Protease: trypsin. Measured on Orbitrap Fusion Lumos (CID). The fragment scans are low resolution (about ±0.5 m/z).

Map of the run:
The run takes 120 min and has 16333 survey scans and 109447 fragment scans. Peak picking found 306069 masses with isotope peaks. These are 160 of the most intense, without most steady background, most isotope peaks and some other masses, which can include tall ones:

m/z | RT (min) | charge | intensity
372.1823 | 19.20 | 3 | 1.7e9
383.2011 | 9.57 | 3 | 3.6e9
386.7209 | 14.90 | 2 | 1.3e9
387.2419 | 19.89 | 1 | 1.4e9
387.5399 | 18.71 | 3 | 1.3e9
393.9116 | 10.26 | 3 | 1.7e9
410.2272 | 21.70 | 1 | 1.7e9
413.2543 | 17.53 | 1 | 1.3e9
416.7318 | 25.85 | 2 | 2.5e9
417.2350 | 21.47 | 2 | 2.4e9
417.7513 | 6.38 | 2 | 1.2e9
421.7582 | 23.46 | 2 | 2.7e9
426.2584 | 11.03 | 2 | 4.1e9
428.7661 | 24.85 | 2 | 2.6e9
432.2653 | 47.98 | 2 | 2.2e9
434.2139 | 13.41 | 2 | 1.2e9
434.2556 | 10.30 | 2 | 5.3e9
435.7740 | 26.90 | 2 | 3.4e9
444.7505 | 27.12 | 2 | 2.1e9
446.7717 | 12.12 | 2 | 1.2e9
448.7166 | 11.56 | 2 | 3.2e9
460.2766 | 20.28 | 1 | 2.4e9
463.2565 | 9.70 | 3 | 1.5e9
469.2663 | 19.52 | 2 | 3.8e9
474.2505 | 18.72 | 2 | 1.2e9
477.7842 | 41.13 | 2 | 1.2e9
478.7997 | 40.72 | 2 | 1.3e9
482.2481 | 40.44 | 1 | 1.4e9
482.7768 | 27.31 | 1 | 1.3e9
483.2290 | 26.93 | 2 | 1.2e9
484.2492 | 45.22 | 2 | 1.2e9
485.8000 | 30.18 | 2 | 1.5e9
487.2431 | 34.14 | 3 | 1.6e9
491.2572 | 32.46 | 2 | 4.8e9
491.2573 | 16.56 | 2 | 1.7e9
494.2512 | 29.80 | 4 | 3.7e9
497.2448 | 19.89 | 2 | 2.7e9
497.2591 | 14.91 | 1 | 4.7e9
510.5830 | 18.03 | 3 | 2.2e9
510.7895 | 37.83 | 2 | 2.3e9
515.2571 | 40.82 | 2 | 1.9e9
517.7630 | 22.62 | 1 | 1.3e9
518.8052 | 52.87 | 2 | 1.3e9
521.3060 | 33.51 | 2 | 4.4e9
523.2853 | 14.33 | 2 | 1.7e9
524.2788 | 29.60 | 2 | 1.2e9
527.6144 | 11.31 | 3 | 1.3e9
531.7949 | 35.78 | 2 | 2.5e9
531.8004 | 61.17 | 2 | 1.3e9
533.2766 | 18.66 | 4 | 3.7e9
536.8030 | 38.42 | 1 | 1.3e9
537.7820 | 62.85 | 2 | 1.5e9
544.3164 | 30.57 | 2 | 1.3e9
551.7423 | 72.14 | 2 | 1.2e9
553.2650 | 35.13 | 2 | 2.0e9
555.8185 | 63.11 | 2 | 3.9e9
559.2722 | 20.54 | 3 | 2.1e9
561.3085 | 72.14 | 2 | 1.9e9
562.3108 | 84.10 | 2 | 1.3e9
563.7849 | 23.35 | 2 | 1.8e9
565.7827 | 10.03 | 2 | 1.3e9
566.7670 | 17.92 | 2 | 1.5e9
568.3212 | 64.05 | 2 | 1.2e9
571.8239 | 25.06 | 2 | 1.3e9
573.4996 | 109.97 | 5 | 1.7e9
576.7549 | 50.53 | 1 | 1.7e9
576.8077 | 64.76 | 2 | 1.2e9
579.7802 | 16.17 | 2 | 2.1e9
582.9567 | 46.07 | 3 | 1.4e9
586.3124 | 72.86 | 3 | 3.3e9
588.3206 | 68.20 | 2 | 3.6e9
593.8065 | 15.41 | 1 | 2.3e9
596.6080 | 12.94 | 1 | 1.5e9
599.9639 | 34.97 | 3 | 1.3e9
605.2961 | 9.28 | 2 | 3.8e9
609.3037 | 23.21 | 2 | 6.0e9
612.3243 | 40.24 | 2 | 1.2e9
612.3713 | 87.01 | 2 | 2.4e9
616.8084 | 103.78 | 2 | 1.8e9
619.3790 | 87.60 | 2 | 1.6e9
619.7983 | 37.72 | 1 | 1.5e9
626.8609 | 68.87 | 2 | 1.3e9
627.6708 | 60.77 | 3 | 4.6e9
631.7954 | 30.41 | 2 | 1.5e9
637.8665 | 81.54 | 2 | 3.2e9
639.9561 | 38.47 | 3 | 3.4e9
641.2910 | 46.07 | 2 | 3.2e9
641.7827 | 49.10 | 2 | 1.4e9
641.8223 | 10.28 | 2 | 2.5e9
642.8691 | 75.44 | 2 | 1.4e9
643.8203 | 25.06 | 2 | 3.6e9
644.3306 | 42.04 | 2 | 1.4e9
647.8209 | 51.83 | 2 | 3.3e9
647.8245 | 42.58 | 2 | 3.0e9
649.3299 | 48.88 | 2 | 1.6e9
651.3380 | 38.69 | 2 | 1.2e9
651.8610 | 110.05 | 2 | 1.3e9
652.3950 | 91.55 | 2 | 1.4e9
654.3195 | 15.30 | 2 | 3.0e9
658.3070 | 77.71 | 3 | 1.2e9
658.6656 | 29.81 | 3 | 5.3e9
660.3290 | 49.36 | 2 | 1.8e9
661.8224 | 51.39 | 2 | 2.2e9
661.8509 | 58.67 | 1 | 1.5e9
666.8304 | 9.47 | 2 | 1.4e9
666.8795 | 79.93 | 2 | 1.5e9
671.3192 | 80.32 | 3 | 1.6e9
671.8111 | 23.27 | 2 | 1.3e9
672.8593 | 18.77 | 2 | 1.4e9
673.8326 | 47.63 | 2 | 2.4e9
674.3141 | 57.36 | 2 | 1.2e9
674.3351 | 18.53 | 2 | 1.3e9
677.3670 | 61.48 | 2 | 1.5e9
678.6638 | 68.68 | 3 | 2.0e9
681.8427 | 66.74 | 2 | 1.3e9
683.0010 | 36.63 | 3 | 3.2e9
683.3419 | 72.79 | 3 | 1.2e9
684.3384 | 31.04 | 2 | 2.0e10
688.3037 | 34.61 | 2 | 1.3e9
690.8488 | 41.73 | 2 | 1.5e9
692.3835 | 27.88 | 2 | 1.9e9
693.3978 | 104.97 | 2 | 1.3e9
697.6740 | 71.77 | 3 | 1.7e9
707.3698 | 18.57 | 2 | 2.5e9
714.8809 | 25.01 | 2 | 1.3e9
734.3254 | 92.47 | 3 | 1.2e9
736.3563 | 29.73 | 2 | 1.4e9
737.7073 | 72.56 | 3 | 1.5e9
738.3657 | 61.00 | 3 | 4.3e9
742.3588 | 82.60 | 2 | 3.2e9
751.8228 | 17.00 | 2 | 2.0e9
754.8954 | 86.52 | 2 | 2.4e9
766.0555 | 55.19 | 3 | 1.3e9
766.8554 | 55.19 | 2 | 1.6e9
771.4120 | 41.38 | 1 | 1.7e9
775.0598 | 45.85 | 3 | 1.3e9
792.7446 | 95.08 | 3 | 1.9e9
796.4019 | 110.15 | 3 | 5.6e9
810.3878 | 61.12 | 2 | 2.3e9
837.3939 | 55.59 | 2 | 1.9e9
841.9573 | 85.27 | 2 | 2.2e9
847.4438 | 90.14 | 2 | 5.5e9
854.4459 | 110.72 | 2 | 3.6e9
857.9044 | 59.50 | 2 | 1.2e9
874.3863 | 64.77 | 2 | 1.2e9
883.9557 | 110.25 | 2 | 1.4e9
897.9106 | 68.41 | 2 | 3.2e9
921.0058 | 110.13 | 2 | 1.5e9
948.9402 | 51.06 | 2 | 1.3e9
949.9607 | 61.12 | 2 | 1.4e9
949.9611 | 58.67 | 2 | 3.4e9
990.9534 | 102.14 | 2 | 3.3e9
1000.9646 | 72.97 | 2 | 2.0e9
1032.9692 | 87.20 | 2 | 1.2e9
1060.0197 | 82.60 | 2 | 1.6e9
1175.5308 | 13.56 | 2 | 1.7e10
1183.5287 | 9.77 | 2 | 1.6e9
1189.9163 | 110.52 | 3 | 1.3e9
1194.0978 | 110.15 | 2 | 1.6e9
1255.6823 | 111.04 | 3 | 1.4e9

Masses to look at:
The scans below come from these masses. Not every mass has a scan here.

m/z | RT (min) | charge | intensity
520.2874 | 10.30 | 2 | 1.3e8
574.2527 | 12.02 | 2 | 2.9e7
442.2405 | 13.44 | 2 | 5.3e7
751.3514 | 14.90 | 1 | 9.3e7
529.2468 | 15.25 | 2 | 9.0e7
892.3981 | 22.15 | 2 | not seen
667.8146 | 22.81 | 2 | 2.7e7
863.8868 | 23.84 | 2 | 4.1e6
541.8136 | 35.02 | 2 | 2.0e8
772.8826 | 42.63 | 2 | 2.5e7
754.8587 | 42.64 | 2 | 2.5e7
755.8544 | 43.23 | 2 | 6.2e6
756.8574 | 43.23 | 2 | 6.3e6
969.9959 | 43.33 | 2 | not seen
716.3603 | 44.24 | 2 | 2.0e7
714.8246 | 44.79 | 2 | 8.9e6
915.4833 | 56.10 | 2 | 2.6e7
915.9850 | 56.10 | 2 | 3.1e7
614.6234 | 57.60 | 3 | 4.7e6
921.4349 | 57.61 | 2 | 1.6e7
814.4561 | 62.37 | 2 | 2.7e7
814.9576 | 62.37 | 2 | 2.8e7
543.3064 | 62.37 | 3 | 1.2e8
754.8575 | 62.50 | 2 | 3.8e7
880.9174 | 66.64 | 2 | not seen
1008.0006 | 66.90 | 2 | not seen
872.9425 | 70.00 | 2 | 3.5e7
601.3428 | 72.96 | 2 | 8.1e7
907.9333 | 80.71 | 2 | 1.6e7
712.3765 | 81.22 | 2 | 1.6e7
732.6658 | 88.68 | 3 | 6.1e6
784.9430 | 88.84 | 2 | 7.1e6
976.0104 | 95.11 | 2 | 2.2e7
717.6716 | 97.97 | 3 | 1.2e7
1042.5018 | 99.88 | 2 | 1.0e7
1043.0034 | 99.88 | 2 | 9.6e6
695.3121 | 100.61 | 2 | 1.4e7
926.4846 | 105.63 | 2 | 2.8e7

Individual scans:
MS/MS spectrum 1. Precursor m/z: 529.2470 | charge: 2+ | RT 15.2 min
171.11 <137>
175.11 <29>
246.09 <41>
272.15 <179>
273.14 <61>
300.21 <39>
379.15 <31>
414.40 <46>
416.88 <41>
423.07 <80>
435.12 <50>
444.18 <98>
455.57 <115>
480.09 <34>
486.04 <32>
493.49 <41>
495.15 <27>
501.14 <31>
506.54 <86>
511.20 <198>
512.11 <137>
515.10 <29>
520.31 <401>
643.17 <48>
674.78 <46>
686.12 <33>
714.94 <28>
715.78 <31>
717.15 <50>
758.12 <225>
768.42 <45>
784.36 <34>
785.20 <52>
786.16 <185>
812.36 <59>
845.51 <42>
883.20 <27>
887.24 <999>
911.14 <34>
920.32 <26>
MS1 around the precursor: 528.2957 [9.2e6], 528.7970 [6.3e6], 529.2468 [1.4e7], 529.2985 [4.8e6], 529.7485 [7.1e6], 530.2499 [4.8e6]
Ion assignments: y3 +TMK 379.15, y4 +T 480.09, y5 +Y 643.17, y6 +D 758.12, y7 +E 887.24, y7++ 444.18, b2 +AV 171.11, b3 +E 300.21, b8 911.14, a3 272.15, precursor-H2O++ 520.31
Proposed sequence: AVEDYTTMK
Match confidence: high, 98%

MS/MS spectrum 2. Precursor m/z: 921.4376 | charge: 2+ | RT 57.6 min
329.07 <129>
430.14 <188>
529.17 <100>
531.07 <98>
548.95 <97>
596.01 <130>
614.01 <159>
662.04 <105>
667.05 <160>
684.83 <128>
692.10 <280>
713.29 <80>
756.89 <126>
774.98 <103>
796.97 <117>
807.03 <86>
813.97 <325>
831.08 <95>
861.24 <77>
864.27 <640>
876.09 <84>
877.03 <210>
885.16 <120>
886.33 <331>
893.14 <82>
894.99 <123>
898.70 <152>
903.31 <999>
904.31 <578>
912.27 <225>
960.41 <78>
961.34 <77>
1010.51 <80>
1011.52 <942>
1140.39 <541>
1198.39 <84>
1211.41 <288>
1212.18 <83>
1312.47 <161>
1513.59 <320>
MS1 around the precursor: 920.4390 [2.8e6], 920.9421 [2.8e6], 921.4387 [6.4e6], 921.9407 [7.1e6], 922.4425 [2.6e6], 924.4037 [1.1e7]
Ion assignments: y4 430.14, y5 +V 529.17, y8 +GDY 864.27, y9 +F 1011.52, y10 +E 1140.39, y11 +A 1211.41, y12 +T 1312.47, y14 +SN 1513.59, y15++ +I 813.97, b9-H2O 960.41, b3 or y3 329.07, precursor-H2O++ 912.27
Proposed sequence: QSISNTAEFGDYVTGPR
Match confidence: high, 99%

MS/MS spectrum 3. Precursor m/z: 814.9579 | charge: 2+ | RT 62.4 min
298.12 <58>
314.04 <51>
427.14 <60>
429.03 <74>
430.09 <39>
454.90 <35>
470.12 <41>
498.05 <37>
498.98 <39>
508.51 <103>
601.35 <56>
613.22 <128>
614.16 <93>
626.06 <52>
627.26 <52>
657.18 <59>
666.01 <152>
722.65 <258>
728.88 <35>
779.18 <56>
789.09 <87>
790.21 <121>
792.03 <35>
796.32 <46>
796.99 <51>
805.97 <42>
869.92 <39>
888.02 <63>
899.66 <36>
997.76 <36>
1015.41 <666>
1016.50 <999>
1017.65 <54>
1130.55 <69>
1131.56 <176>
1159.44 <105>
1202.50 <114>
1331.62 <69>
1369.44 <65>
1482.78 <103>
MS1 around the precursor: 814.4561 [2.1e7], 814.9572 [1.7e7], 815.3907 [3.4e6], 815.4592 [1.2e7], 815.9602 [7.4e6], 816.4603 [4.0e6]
Ion assignments: y8 1015.41, y8++ 508.51, y9 +D 1130.55, y10++ +A 601.35, y11++ +E 666.01, y12++ +L 722.65, b3 +ALL 298.12, b4 +E 427.14, b5 +A 498.05, b6 +D 613.22
Proposed sequence: ALLEADPEYRPILK isolated at M+1
Match confidence: high, 99%

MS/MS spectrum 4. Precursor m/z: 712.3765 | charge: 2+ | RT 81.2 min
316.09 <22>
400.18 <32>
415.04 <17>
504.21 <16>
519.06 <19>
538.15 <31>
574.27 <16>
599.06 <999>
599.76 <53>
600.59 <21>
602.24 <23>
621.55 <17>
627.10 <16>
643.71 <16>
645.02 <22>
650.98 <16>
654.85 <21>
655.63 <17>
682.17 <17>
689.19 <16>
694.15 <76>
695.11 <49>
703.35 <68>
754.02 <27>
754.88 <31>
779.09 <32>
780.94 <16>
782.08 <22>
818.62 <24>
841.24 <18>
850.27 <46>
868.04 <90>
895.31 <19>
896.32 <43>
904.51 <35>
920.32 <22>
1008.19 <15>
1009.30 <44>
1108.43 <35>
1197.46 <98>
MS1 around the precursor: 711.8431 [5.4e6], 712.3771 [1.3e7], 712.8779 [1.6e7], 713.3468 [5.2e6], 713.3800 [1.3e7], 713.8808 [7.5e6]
Ion assignments: y8 850.27, y11 +PSY 1197.46, y11++ 599.06, b9 920.32, precursor-H2O++ 703.35
Proposed sequence: LLPSYAGAFELDK
Match confidence: high, 99%

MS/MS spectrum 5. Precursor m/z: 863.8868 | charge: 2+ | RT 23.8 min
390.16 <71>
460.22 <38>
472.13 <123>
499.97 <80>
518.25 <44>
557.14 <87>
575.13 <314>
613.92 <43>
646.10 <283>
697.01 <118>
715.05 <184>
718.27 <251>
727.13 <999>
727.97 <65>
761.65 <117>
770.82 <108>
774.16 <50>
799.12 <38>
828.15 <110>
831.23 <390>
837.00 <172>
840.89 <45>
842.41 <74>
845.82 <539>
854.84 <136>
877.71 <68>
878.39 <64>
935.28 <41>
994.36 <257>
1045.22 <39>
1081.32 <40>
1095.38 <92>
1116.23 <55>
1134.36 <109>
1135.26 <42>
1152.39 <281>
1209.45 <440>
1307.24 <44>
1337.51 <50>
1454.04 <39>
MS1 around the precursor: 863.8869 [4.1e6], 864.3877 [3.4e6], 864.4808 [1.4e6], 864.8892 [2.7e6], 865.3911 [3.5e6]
Ion assignments: y4 390.16, y7 +AGQ 646.10, y8 +Q 774.16, y9 +G 831.23, y10 +Y 994.36, y11 +T 1095.38, y13 +GG 1209.45, y15++ +PF 727.13, y16++ +S 770.82, y17++ +G 799.12, b11 1081.32, b14 +AGQ 1337.51, y15-H2O++ 718.27, y16-H2O++ 761.65, b5-H2O 499.97, b9-H2O 878.39, b10-H2O 935.28, b12-H2O 1134.36, b6-H2O or y6-H2O 557.14, y6 or b6 575.13, y12 or b12 1152.39, precursor-H2O++ 854.84, b12-H2O iso1 1135.26
Proposed sequence: EGSPFGGTYGQAGQGADK
Match confidence: high, 99%

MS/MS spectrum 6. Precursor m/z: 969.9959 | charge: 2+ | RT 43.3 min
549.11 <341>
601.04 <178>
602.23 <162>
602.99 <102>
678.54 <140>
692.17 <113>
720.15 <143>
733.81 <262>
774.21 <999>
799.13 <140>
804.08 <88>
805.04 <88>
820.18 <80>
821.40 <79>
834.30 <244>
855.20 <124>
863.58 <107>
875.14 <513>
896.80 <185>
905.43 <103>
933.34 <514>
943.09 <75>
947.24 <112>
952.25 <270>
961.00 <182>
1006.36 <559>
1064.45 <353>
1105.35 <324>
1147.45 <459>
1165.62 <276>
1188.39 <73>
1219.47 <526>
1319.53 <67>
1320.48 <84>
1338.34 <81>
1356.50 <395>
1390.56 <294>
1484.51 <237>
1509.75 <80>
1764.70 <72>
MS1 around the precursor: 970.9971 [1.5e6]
Ion assignments: y4 549.11, y6 +PQ 774.21, y7 +T 875.14, y8 +M 1006.36, y9 +V 1105.35, y10 +N 1219.47, y11 +H 1356.50, y11++ 678.54, y12 +Q 1484.51, y13++ +I 799.13, b6 720.15, b7 +N 834.30, b8 +V 933.34, b9 +M 1064.45, b12 +TPQ 1390.56, b15 +PYN 1764.70, y12-H2O++ 733.81, b10-H2O 1147.45, a6 692.17, precursor-H2O++ 961.00
Proposed sequence: VIEIQHNVMTPQPYNR
Match confidence: high, 99%

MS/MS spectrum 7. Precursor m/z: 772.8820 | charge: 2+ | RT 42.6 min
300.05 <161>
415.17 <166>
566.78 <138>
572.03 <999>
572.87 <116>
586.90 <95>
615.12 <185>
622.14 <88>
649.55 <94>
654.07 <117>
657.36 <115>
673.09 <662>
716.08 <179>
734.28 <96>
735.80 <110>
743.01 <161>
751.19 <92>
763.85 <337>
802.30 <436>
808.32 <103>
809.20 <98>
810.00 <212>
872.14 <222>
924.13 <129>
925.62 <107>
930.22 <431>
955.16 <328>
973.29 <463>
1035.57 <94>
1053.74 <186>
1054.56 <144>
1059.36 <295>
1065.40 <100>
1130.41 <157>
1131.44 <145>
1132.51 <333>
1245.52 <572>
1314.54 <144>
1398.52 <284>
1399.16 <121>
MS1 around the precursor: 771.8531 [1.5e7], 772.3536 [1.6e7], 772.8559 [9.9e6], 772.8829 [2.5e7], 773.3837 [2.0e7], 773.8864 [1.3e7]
Ion assignments: y5 572.03, y6 +T 673.09, y7 +E 802.30, y8 +Q 930.22, y9 +E 1059.36, y10 +A 1130.41, y11 +D 1245.52, y12++ +W 716.08, b2 +IW 300.05, b3 +D 415.17, b5 +AE 615.12, b6 +Q 743.01, b7 +E 872.14, b8 +T 973.29, b12 1398.52, b8-H2O 955.16, precursor-H2O++ 763.85, y5 iso1 572.87
Proposed sequence: IWDAEQETPQSLK
Match confidence: high, 99%

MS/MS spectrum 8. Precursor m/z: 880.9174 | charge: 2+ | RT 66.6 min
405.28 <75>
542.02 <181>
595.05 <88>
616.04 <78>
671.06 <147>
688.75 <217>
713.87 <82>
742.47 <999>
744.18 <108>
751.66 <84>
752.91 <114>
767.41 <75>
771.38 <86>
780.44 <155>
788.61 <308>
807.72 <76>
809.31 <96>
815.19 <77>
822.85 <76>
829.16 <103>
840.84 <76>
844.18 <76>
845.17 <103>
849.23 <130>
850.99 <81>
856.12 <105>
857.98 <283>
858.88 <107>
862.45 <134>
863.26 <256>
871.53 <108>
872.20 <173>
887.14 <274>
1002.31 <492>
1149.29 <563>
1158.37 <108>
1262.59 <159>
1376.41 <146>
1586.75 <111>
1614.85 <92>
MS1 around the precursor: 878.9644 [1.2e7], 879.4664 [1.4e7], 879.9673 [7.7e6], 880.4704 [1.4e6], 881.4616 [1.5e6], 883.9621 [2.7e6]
Ion assignments: y3 +MVR 405.28, y4 +H 542.02, y5 +E 671.06, y7 +SE 887.14, y8 +D 1002.31, y9 +F 1149.29, y10 +L 1262.59, y11 +N 1376.41, y11++ 688.75, y13++ +AE 788.61, y14++ +L 845.17, b14 1586.75, b6-NH3 595.05, b8-H2O 856.12, b13++ or y12-H2O++ 744.18, precursor-H2O++ 871.53
Proposed sequence: ALAENLFDSEEHMVR
Match confidence: high, 99%

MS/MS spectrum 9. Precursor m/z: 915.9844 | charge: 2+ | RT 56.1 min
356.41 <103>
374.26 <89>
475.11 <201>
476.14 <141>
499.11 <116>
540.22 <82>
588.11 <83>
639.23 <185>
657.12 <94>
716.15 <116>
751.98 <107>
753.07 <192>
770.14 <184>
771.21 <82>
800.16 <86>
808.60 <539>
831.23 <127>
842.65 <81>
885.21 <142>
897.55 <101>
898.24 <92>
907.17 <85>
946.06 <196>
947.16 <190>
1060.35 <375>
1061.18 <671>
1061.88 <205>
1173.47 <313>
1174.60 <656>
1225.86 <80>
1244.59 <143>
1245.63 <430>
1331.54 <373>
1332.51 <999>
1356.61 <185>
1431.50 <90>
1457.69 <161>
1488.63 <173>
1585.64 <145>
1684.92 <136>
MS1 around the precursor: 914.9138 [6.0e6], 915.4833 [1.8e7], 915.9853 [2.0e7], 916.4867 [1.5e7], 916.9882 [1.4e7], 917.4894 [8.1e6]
Ion assignments: y3 +QVK 374.26, y4 +T 475.11, y5 +L 588.11, y6 +Q 716.15, y7 +D 831.23, y9 +N(+0.98)D 1061.18, y10 +L 1174.60, y11 +A 1245.63, y12 +S 1332.51, y13 +V 1431.50, y14 +G 1488.63, y15++ +Q 808.60, b5 499.11, b7 +SA 657.12, b8 +L 770.14, b9 +N(+0.98) 885.21, b13 1356.61, b14 +T 1457.69, b15 +Q 1585.64, b16 +V 1684.92, b7-H2O 639.23, precursor-H2O++ 907.17, b8 iso1 771.21
Proposed sequence: LTQGVSALN(+0.98)DDQLTQVK
Match confidence: medium, 75%
Alternative assignments: LTQGVSALNDDQLTQVK isolated at M+1 - very low, 10%

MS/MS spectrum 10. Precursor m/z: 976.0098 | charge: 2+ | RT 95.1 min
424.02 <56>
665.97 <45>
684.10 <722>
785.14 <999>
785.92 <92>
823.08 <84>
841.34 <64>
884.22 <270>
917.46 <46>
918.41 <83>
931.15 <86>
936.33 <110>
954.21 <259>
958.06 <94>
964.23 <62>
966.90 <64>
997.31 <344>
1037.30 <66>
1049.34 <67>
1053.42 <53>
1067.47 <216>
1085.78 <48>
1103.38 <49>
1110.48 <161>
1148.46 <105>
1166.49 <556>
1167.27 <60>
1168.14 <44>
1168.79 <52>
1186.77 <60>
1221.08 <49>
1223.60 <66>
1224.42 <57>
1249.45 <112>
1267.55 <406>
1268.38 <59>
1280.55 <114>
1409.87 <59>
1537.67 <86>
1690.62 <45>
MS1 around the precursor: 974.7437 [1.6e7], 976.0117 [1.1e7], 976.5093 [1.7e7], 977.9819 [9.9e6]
Ion assignments: y3 +YNK 424.02, y5 +PY 684.10, y6 +T 785.14, y7 +V 884.22, y8 +L 997.31, y9 +L 1110.48, y10 +L 1223.60, y11 +G 1280.55, y14 +GAE 1537.67, b10 841.34, b11 +L 954.21, b12 +L 1067.47, b13 +V 1166.49, b14 +T 1267.55, b17 +PYY 1690.62, b11-H2O 936.33, b12-H2O 1049.34, b13-H2O 1148.46, b14-H2O 1249.45, precursor-H2O++ 966.90, y10 iso1 1224.42, b14 iso1 1268.38
Proposed sequence: EAAAAGAEGLLLVTPYYNK
Match confidence: high, 99%

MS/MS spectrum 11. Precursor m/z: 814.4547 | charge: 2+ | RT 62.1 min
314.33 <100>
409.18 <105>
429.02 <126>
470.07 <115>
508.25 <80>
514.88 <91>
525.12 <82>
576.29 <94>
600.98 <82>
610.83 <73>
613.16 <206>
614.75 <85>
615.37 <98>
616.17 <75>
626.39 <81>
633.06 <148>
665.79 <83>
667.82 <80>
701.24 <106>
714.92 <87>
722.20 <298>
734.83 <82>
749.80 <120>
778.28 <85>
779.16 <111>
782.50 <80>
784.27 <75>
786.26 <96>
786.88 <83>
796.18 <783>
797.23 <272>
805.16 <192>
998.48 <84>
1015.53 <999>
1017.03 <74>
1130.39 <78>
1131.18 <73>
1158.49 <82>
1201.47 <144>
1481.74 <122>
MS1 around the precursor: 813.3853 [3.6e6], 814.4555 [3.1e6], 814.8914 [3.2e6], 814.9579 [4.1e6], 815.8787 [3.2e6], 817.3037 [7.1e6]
Ion assignments: y5 626.39, y8 +PEY 1015.53, y8++ 508.25, y10 +AD 1201.47, y11++ +E 665.79, y12++ +L 722.20, y13++ +L 779.16, b6 613.16, b10 1158.49, b13 +PIL 1481.74, y8-NH3 998.48, b4-H2O 409.18, y4 or a5 470.07, precursor-H2O++ 805.16
Proposed sequence: ALLEADPEYRPILK
Match confidence: high, 99%

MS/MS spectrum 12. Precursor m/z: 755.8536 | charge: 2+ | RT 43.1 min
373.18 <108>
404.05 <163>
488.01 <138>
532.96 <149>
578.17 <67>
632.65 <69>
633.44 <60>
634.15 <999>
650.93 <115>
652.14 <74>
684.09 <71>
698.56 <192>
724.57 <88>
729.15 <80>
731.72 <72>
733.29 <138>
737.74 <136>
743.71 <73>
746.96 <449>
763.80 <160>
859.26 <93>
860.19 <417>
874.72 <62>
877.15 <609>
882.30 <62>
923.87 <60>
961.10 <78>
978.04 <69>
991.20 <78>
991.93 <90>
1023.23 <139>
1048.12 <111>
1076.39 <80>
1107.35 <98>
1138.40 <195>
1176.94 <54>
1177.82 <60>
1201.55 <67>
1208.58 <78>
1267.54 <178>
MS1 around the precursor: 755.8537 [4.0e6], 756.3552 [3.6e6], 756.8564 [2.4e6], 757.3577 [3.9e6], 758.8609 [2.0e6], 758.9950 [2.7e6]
Ion assignments: y4 404.05, y5 +E 532.96, y6 +T 634.15, y8 +LI 860.19, y9 +Y 1023.23, y10 +D 1138.40, y11 +E 1267.54, y12++ +E 698.56, b3 +NEE 373.18, b4 +D 488.01, b5 +Y 650.93, b7 +LI 877.15, b8 +T 978.04, b9 +E 1107.35, b10 +T 1208.58, y7-H2O 729.15, b7-H2O 859.26, b8-NH3 961.10, precursor-H2O++ 746.96
Proposed sequence: NEEDYLITETGAR
Match confidence: high, 99%

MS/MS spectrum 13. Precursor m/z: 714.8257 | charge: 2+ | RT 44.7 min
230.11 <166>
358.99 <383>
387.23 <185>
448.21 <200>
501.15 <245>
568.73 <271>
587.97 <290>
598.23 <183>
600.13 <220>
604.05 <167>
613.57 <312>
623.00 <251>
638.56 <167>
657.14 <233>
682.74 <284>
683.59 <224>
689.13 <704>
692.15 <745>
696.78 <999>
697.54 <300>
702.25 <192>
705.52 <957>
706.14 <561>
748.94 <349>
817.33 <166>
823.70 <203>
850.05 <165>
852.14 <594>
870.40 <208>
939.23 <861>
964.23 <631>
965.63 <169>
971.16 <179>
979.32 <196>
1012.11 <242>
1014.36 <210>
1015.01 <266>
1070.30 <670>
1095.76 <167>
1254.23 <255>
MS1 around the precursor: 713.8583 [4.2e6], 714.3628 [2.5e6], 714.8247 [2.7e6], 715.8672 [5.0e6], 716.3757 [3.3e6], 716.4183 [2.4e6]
Ion assignments: y3 +LVR 387.23, y4 +N 501.15, y5 +S 587.97, y6 +T 689.13, y7 +Y 852.14, y8 +S 939.23, y9 +M 1070.30, y10++ +E 600.13, y11++ +N 657.14, b3 +DNE 358.99, b11 1254.23, precursor-H2O++ 705.52
Proposed sequence: DNEMSYTSNLVR
Match confidence: high, 99%

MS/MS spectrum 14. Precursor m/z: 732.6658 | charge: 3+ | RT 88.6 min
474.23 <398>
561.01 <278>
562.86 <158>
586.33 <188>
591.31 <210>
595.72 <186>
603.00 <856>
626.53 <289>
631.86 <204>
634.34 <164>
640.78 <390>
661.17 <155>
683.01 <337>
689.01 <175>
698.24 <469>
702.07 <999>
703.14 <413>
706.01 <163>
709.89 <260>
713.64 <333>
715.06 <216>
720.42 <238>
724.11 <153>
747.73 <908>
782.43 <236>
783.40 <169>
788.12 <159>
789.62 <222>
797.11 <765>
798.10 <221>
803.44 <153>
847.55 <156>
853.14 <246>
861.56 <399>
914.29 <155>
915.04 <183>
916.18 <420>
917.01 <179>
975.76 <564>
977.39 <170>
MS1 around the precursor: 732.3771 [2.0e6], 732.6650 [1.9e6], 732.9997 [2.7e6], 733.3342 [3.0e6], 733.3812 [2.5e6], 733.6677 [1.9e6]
Ion assignments: y4 474.23, y5 +E 603.00, y6 +V 702.07, y8 +DV 916.18, b8++ 591.31, b9++ +V 640.78, b10++ +D 698.24, b11++ +V 747.73, b12++ +V 797.11, b13++ +E 861.56, b15++ +DI 975.76, b12-H2O++ 788.12, y6 iso1 703.14, y8 iso1 917.01
Proposed sequence: RYYGGC(+125.05)QC(+125.05)VDVVEDIAR
Match confidence: fairly high, 90%

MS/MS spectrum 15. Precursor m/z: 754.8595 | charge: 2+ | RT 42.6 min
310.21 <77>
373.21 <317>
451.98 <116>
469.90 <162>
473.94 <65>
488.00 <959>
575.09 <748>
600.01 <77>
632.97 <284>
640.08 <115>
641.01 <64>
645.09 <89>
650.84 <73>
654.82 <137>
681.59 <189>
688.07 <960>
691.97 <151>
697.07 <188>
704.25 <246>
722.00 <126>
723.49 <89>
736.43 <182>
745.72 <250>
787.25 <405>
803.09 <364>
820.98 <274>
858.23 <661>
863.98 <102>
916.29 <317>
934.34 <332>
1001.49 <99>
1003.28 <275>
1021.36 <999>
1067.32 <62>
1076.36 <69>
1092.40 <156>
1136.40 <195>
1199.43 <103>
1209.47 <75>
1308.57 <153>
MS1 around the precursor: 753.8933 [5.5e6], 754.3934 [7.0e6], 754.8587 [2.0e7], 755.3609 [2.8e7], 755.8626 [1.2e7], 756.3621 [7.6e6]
Ion assignments: y3 +PEK 373.21, y5 +SD 575.09, y6 +L 688.07, y7 +V 787.25, y8 +A 858.23, y9 +Y 1021.36, y10 +A 1092.40, y12 +SE 1308.57, y12++ 654.82, b7 722.00, b8 +V 820.98, b9 +L 934.34, b11 +SD 1136.40, b5-H2O 469.90, b6-H2O 632.97, b7-H2O 704.25, b8-H2O 803.09, b9-H2O 916.29, y4 or b5 488.00, b10-H2O or y9-H2O 1003.28, precursor-H2O++ 745.72
Proposed sequence: EASEAYAVLSDPEK
Match confidence: high, 99%

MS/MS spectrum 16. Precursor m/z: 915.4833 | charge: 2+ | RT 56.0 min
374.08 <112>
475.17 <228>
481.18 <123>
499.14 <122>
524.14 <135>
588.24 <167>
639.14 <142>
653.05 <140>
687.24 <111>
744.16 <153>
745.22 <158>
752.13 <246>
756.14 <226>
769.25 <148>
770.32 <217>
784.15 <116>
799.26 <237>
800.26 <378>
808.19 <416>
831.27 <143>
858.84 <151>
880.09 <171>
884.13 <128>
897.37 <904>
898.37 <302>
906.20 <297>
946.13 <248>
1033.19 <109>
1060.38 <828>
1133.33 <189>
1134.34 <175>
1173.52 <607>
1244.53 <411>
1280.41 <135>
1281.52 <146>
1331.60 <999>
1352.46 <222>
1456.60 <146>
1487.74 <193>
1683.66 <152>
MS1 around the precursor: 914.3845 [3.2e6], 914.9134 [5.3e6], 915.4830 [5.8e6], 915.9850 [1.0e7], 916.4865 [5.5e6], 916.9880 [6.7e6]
Ion assignments: y3 +QVK 374.08, y4 +T 475.17, y5 +L 588.24, y7 +DQ 831.27, y9 +ND 1060.38, y10 +L 1173.52, y11 +A 1244.53, y12 +S 1331.60, y14 +GV 1487.74, y14++ 744.16, y15++ +Q 808.19, y16++ +T 858.84, b5 499.14, b8 +SAL 770.32, b14 1456.60, b16 +QV 1683.66, y15-H2O++ 799.26, b5-H2O 481.18, b7-H2O 639.14, precursor-H2O++ 906.20
Proposed sequence: LTQGVSALNDDQLTQVK
Match confidence: high, 99%

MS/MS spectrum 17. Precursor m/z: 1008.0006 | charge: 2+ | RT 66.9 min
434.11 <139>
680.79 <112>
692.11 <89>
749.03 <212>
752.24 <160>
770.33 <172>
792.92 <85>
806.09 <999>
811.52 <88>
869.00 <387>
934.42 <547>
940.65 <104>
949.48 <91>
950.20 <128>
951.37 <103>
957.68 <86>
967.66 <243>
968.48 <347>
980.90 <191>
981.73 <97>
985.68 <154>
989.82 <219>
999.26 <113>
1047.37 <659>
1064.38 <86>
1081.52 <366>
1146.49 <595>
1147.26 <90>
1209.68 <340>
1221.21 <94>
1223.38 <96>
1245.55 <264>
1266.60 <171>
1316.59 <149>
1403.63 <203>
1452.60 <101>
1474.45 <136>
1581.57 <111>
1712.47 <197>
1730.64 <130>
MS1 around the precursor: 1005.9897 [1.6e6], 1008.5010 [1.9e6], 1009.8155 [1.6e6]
Ion assignments: y3 +MQR 434.11, y5 +EE 692.11, y7 +GG 806.09, y8 +Q 934.42, y9 +L 1047.37, y10 +V 1146.49, y11 +V 1245.55, y12 +A 1316.59, y13 +S 1403.63, b9 770.33, b11 +VV 968.48, b12 +L 1081.52, b13 +Q 1209.68, b14 +G 1266.60, b16 +GE 1452.60, b17 +E 1581.57, b9-H2O 752.24, precursor-H2O++ 999.26
Proposed sequence: NGAVQAASAVVLQGGEEMQR
Match confidence: high, 98%

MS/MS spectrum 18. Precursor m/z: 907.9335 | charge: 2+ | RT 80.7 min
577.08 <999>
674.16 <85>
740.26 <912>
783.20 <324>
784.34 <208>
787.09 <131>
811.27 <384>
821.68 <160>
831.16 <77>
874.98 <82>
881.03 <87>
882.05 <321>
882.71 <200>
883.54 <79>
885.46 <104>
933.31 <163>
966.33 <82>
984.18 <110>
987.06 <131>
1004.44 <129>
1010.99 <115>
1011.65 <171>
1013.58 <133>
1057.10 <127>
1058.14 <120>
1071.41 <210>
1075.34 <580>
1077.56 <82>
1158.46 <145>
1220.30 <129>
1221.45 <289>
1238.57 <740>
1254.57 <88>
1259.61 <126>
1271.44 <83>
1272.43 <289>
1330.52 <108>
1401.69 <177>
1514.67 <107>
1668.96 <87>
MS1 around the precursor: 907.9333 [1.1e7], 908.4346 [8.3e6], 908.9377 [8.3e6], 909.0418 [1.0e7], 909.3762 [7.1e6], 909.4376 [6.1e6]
Ion assignments: y5 577.08, y6 +Y 740.26, y7 +A 811.27, y8 +A 882.05, y10 +FE 1158.46, y11 +N 1272.43, y12 +E 1401.69, y13 +L 1514.67, y14++ +Q 821.68, b8 933.31, b9 +A 1004.44, b10 +A 1075.34, b11 +Y 1238.57, y11-H2O 1254.57, b7-NH3 787.09, b11-NH3 1221.45
Proposed sequence: TAQLENFEAAYPDAFK
Match confidence: high, 99%

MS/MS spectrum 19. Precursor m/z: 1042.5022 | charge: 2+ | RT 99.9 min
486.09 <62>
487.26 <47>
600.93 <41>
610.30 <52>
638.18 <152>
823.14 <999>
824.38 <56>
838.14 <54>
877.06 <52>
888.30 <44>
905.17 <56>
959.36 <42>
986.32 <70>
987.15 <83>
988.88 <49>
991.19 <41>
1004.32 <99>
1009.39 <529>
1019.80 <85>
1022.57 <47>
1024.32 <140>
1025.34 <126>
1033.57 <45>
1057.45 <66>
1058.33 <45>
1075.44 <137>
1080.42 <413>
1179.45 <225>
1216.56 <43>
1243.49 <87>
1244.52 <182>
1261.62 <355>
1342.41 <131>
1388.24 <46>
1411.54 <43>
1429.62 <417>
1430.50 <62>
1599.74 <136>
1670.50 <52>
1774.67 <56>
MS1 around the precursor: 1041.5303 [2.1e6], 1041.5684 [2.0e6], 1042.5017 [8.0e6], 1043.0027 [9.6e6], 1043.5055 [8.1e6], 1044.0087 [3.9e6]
Ion assignments: y7 823.14, y8 +W 1009.39, y9 +A 1080.42, y10 +V 1179.45, y11 +Y 1342.41, y12 +S 1429.62, y14 +GI 1599.74, b9 905.17, b10 +V 1004.32, b11 +A 1075.44, b12 +W 1261.62, y12-H2O 1411.54, b7-NH3 638.18, b9-NH3 888.30, b10-H2O 986.32, b11-H2O 1057.45, b12-H2O 1243.49, b12-NH3 1244.52, precursor-H2O++ 1033.57, y12 iso1 1430.50
Proposed sequence: LGNEAGISYVAWPTFDESK
Match confidence: high, 99%

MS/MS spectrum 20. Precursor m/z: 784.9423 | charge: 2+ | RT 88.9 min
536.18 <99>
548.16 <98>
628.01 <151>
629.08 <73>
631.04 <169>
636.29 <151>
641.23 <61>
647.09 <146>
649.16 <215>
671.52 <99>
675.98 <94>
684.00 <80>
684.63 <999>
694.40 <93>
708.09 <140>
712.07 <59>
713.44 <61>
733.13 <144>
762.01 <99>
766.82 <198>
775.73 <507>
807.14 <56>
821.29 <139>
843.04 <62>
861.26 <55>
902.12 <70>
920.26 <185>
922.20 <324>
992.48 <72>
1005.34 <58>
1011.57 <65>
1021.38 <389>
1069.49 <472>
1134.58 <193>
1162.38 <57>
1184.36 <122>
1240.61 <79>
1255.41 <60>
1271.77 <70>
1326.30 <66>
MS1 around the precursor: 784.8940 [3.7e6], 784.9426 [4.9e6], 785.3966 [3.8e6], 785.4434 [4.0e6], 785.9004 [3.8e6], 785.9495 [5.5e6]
Ion assignments: y6 708.09, y7 +L 821.29, y8 +T 922.20, y9 +V 1021.38, y10 +L 1134.58, y11 +H 1271.77, y11++ 636.29, y12++ +P 684.63, b5 548.16, b6 +V 647.09, b8 +TL 861.26, precursor-H2O++ 775.73
Proposed sequence: LSPHLVTLNVQGYK
Match confidence: high, 99%

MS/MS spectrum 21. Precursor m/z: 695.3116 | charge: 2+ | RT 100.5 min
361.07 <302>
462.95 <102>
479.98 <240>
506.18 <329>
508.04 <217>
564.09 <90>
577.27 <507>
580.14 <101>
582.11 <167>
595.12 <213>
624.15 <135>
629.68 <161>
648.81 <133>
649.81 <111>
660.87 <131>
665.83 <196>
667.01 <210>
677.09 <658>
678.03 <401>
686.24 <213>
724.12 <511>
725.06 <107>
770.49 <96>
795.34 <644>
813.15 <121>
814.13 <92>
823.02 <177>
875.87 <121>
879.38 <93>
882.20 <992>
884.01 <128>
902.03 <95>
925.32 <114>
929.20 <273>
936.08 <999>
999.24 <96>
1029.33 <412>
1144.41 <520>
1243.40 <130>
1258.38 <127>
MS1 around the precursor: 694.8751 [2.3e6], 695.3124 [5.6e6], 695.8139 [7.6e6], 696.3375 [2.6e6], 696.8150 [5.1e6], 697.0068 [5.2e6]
Ion assignments: y4 506.18, y5 +A 577.27, y6 +F 724.12, y7 +A 795.34, y8 +S 882.20, y9 +F 1029.33, y10 +D 1144.41, y11 +N 1258.38, y11++ 629.68, b3 +MND 361.07, b4 +F 508.04, b5 +S 595.12, b7 +AF 813.15, b8 +A 884.01, b9 +D 999.24, b11 +LM 1243.40, a4 479.98, precursor-H2O++ 686.24, y6 iso1 725.06
Proposed sequence: MNDFSAFADLMK
Match confidence: high, 99%

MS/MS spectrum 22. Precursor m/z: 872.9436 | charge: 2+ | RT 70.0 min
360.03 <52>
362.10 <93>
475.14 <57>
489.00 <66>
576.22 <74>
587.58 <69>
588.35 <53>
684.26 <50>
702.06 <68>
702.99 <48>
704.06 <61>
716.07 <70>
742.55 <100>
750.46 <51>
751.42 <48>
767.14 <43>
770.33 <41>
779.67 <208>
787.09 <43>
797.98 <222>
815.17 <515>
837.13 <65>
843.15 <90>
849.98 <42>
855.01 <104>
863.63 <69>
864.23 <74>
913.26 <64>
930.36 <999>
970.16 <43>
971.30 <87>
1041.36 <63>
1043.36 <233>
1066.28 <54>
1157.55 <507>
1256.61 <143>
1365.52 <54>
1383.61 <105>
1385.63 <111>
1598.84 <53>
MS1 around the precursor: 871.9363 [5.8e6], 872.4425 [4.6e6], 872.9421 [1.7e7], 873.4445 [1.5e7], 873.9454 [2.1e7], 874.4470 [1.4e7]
Ion assignments: y3 +TNK 362.10, y4 +I 475.14, y5 +T 576.22, y8 +PEQ 930.36, y9 +L 1043.36, y10 +N 1157.55, y11 +V 1256.61, y12 +E 1385.63, y13++ +V 742.55, b3 +MEV 360.03, b4 +E 489.00, b6 +VN 702.06, b7 +L 815.17, b9 +PE 1041.36, b12 +QTI 1383.61, b14 +TN 1598.84, y8-NH3 913.26, b12-H2O 1365.52
Proposed sequence: MEVEVNLPEQTITNK
Match confidence: high, 99%

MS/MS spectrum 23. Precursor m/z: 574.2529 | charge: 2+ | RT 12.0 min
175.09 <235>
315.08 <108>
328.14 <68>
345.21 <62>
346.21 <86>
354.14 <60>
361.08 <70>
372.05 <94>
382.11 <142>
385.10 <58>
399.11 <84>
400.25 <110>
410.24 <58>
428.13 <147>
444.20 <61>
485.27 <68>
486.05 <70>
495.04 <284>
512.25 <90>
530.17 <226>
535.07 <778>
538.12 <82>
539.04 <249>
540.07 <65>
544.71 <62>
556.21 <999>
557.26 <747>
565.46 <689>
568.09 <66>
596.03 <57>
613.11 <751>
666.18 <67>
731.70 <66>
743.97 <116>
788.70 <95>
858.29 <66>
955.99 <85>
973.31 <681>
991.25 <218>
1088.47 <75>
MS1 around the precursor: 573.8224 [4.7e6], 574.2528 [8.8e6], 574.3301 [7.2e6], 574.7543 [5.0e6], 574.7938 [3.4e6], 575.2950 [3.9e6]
Ion assignments: y1 +R 175.09, y4 +MND 535.07, y6++ +LD 382.11, y7 +C(+125.05) 991.25, b2 +RC(+125.05) 385.10, b4 +LD 613.11, b6 +MN 858.29, b7 +D 973.31, b4-NH3 596.03, precursor-H2O++ 565.46
Proposed sequence: RC(+125.05)LDMNDR
Match confidence: high, 99%

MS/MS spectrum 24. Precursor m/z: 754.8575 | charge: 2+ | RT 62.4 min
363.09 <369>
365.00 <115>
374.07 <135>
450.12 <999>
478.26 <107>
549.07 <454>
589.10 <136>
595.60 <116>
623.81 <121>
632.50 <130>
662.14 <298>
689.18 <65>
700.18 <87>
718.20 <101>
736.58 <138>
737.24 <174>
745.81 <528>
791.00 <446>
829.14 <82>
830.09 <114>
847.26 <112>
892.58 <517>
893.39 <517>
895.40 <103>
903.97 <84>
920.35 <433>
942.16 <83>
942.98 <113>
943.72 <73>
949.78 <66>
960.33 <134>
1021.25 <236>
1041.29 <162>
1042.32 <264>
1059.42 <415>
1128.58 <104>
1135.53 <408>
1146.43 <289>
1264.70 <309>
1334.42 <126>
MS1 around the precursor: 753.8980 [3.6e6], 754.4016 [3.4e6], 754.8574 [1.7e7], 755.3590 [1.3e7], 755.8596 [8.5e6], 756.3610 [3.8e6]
Ion assignments: y3 +GMR 363.09, y4 +S 450.12, y5 +V 549.07, y6 +L 662.14, y7 +E 791.00, y8 +E 920.35, y9 +T 1021.25, y10 +N 1135.53, y11 +E 1264.70, y12++ +L 689.18, b3 +MLE 374.07, b5 +NT 589.10, b6 +E 718.20, b7 +E 847.26, b8 +L 960.33, b9 +V 1059.42, b10 +S 1146.43, b12 +GM 1334.42, y11-H2O++ 623.81, b6-H2O 700.18, b7-H2O 829.14, b7-NH3 830.09, b9-H2O 1041.29, b9-NH3 1042.32, precursor-H2O++ 745.81
Proposed sequence: MLENTEELVSGMR
Match confidence: high, 99%

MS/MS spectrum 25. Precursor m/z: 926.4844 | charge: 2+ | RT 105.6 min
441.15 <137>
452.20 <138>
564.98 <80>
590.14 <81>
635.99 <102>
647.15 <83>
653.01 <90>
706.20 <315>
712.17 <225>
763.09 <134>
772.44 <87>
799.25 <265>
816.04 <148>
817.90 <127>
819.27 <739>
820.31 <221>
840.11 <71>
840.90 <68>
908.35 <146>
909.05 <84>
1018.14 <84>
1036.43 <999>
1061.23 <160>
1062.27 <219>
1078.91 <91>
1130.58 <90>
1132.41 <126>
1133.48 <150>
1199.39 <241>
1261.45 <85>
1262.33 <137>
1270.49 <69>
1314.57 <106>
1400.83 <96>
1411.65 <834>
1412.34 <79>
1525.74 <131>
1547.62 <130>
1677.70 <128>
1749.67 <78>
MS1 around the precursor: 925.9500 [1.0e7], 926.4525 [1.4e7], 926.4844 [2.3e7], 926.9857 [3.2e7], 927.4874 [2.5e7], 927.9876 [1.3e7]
Ion assignments: y4 452.20, y5 +L 564.98, y6 +F 712.17, y7 +Q 840.11, y9 +PV 1036.43, y10 +Y 1199.39, y11 +D 1314.57, y12 +P 1411.65, y12++ 706.20, y13 +N 1525.74, b4 441.15, b6 +PD 653.01, b12 1400.83, b13 +F 1547.62, b7-NH3 799.25, b11-NH3 1270.49, a15 1677.70
Proposed sequence: IVNNPDYPVQFLFTGK
Match confidence: high, 99%

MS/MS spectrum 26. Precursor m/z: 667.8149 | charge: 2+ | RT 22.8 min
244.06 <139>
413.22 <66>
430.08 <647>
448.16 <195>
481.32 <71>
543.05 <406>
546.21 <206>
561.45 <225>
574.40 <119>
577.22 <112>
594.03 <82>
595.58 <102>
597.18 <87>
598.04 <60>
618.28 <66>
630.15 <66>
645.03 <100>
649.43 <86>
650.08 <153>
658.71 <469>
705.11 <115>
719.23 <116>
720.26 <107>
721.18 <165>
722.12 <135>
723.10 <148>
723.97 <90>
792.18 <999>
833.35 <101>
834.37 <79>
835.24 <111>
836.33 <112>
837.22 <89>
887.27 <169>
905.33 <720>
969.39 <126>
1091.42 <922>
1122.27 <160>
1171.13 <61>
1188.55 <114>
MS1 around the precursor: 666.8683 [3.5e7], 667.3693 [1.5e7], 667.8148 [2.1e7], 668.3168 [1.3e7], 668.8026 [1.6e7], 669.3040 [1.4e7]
Ion assignments: y4 448.16, y5 +E 577.22, y6 +Q 705.11, y7 +S 792.18, y8 +L 905.33, y9 +W 1091.42, y9++ 546.21, b2 +NE 244.06, b3 +W 430.08, b4 +L 543.05, b5 +S 630.15, b7 +QE 887.27, b10 +TAE 1188.55, b3-NH3 413.22, precursor-H2O++ 658.71
Proposed sequence: NEWLSQETAEK
Match confidence: high, 99%

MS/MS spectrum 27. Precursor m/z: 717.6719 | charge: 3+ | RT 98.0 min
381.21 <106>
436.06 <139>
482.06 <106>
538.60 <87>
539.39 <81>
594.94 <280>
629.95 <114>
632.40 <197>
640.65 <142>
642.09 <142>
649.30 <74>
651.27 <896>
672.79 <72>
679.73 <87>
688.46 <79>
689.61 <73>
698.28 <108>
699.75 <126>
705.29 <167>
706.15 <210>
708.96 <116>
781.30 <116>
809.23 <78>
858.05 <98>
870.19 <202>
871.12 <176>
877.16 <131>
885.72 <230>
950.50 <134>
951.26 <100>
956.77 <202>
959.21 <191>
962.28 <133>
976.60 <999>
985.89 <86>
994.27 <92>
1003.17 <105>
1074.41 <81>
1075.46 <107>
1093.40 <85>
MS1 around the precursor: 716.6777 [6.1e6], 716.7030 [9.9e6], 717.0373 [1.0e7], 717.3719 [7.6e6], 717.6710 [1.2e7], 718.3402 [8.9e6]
Ion assignments: y3 +FSK 381.21, y5 +NF 642.09, y7 +NN 870.19, y9 +GF 1074.41, y10++ +N 594.94, y13++ +WGW 809.23, y14++ +P 858.05, b4 436.06, b8 962.28, b9++ +N 538.60, b11++ +GF 640.65, b15++ 885.72, b16++ +F 959.21
Proposed sequence: NIHAPWGWNGFNNNFFSK isolated at M+1
Match confidence: high, 99%

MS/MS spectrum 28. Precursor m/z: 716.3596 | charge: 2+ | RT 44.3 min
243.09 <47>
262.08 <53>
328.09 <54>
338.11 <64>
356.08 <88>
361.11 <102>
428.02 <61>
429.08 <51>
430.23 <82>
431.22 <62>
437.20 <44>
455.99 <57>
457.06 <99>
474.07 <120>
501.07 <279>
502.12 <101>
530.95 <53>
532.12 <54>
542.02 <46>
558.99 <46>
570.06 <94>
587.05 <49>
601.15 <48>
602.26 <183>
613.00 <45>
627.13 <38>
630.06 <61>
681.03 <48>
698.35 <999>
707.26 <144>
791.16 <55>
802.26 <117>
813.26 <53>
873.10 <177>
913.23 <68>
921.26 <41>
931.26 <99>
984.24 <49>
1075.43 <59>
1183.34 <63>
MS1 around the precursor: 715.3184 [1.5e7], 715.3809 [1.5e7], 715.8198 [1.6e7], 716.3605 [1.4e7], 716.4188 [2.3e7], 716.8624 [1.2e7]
Ion assignments: y4 501.07, y5 +T 602.26, y7 +SL 802.26, y8 +A 873.10, y8++ 437.20, b5 558.99, b6 +A 630.06, b9 +SLT 931.26, y6-NH3 698.35, b4-H2O 428.02, b5-NH3 542.02, b6-NH3 613.00, b8-NH3 813.26, b9-H2O 913.23, precursor-H2O++ 707.26, y4 iso1 502.12
Proposed sequence: MEANIASLTPEQK
Match confidence: medium, 65%

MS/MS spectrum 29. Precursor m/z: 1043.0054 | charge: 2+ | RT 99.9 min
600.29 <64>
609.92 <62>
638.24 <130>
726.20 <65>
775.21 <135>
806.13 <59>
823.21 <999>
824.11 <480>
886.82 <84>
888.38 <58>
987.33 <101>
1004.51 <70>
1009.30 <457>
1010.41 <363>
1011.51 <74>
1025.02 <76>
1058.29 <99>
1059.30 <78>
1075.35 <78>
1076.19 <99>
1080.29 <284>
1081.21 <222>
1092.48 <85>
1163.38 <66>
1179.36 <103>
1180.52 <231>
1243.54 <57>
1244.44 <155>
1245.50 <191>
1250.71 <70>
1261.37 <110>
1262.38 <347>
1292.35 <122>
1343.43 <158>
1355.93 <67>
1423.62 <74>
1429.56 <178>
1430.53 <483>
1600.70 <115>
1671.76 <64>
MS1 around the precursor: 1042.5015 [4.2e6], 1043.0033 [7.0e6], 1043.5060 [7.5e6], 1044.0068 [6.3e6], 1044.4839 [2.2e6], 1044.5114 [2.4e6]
Ion assignments: y6 726.20, y7 +P 823.21, y8 +W 1009.30, y9 +A 1080.29, y10 +V 1179.36, y12 +SY 1429.56, b10 1004.51, b11 +A 1075.35, b12 +W 1261.37, y7-NH3 806.13, b7-NH3 638.24, b9-NH3 888.38, b10-NH3 987.33, b11-NH3 1058.29, b12-H2O 1243.54, b12-NH3 1244.44, y7 iso1 824.11, y8 iso1 1010.41, b11-NH3 iso1 1059.30, y9 iso1 1081.21
Proposed sequence: LGNEAGISYVAWPTFDESK isolated at M+1
Match confidence: fairly high, 90%

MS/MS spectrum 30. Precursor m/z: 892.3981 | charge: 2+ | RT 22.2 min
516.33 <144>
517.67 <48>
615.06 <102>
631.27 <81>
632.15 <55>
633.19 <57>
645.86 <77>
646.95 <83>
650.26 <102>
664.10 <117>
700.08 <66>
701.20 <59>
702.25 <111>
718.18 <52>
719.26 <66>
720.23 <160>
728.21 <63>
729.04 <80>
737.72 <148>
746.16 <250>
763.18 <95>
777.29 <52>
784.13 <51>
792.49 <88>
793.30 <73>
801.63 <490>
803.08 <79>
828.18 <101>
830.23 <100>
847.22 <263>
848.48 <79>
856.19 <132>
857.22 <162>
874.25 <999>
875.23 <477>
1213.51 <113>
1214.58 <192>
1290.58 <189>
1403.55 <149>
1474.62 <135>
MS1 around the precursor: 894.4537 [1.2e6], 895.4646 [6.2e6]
Ion assignments: y9++ 516.33, y15++ 857.22, b12 1290.58, b12++ 645.86, b13 +L 1403.55, b13++ 702.25, b14 +A 1474.62, b14++ 737.72, b15++ +Q 801.63
Proposed sequence: AQAHEESDHADVLAQY
Match confidence: medium, 75%

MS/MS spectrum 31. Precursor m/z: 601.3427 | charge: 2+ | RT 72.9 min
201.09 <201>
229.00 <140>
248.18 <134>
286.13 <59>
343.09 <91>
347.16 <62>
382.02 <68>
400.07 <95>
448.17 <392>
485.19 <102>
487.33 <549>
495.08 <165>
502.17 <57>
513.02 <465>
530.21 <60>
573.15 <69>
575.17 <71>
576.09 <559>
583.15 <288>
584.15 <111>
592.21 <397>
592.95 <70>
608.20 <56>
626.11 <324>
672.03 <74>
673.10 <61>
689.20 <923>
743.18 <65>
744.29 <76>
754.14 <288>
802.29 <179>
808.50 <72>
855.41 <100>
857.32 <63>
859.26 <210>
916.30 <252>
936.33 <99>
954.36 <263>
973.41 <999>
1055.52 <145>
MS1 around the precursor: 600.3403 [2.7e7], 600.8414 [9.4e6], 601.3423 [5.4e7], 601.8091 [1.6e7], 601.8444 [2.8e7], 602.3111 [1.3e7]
Ion assignments: y2 +TK 248.18, y3 +V 347.16, y4 +T 448.17, y5 +Q 576.09, y6 +L 689.20, y7 +L 802.29, y8 +G 859.26, y9 +G 916.30, y10 +G 973.41, y10++ 487.33, b2 +DL 229.00, b3 +G 286.13, b4 +G 343.09, b5 +G 400.07, b6 +L 513.02, b7 +L 626.11, b8 +Q 754.14, b9 +T 855.41, b10 +V 954.36, b11 +T 1055.52, b5-H2O 382.02, b6-H2O 495.08, b7-H2O 608.20, b10-H2O 936.33, a2 201.09, a6 485.19, precursor-H2O++ 592.21
Proposed sequence: DLGGGLLQTVTK
Match confidence: high, 99%

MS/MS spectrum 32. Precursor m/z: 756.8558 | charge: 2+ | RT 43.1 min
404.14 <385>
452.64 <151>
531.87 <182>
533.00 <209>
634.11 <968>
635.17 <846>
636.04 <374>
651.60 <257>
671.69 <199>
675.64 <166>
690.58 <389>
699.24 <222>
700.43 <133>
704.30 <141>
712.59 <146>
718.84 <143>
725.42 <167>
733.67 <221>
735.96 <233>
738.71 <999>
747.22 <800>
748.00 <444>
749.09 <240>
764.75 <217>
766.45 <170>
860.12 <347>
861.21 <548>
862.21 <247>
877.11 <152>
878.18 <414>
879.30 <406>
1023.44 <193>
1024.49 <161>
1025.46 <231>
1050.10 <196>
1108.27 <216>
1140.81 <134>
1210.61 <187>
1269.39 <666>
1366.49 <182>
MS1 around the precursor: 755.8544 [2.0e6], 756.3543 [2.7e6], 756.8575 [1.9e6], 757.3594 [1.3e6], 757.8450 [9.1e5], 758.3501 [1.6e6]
Ion assignments: y4 404.14, y5 +E 533.00, y6 +T 634.11, y7 +I 747.22, y8 +L 860.12, y9 +Y 1023.44, b7 877.11
Proposed sequence: NEEDYLITETGAR isolated at M+2
Match confidence: high, 98%

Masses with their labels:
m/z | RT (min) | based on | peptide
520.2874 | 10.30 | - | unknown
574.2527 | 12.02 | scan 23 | RC(+125.05)LDMNDR
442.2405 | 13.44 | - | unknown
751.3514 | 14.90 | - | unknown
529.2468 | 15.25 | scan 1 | AVEDYTTMK
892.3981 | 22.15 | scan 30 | AQAHEESDHADVLAQY (uncertain)
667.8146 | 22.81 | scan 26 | NEWLSQETAEK
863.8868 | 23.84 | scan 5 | EGSPFGGTYGQAGQGADK
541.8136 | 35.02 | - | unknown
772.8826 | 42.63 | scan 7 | IWDAEQETPQSLK
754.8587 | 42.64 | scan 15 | EASEAYAVLSDPEK
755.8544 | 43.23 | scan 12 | NEEDYLITETGAR
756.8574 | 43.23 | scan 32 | NEEDYLITETGAR isolated at M+2
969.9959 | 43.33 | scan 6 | VIEIQHNVMTPQPYNR
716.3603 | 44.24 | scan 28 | MEANIASLTPEQK (uncertain)
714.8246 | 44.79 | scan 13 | DNEMSYTSNLVR
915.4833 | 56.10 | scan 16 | LTQGVSALNDDQLTQVK
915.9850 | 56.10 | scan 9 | LTQGVSALN(+0.98)DDQLTQVK (uncertain)
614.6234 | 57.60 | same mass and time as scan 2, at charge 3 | QSISNTAEFGDYVTGPR
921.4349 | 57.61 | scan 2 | QSISNTAEFGDYVTGPR
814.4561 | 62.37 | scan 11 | ALLEADPEYRPILK
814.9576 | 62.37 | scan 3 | ALLEADPEYRPILK isolated at M+1
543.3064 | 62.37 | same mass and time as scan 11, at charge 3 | ALLEADPEYRPILK
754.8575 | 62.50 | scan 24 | MLENTEELVSGMR
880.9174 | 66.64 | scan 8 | ALAENLFDSEEHMVR
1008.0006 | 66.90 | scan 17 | NGAVQAASAVVLQGGEEMQR
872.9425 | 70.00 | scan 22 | MEVEVNLPEQTITNK
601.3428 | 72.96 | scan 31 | DLGGGLLQTVTK
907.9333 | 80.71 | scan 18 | TAQLENFEAAYPDAFK
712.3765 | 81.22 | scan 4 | LLPSYAGAFELDK
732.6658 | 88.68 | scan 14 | RYYGGC(+125.05)QC(+125.05)VDVVEDIAR
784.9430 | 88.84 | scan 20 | LSPHLVTLNVQGYK
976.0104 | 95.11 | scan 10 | EAAAAGAEGLLLVTPYYNK
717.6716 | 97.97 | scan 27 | NIHAPWGWNGFNNNFFSK isolated at M+1
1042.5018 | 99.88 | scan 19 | LGNEAGISYVAWPTFDESK
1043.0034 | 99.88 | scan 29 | LGNEAGISYVAWPTFDESK isolated at M+1
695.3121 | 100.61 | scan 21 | MNDFSAFADLMK
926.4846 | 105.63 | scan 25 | IVNNPDYPVQFLFTGK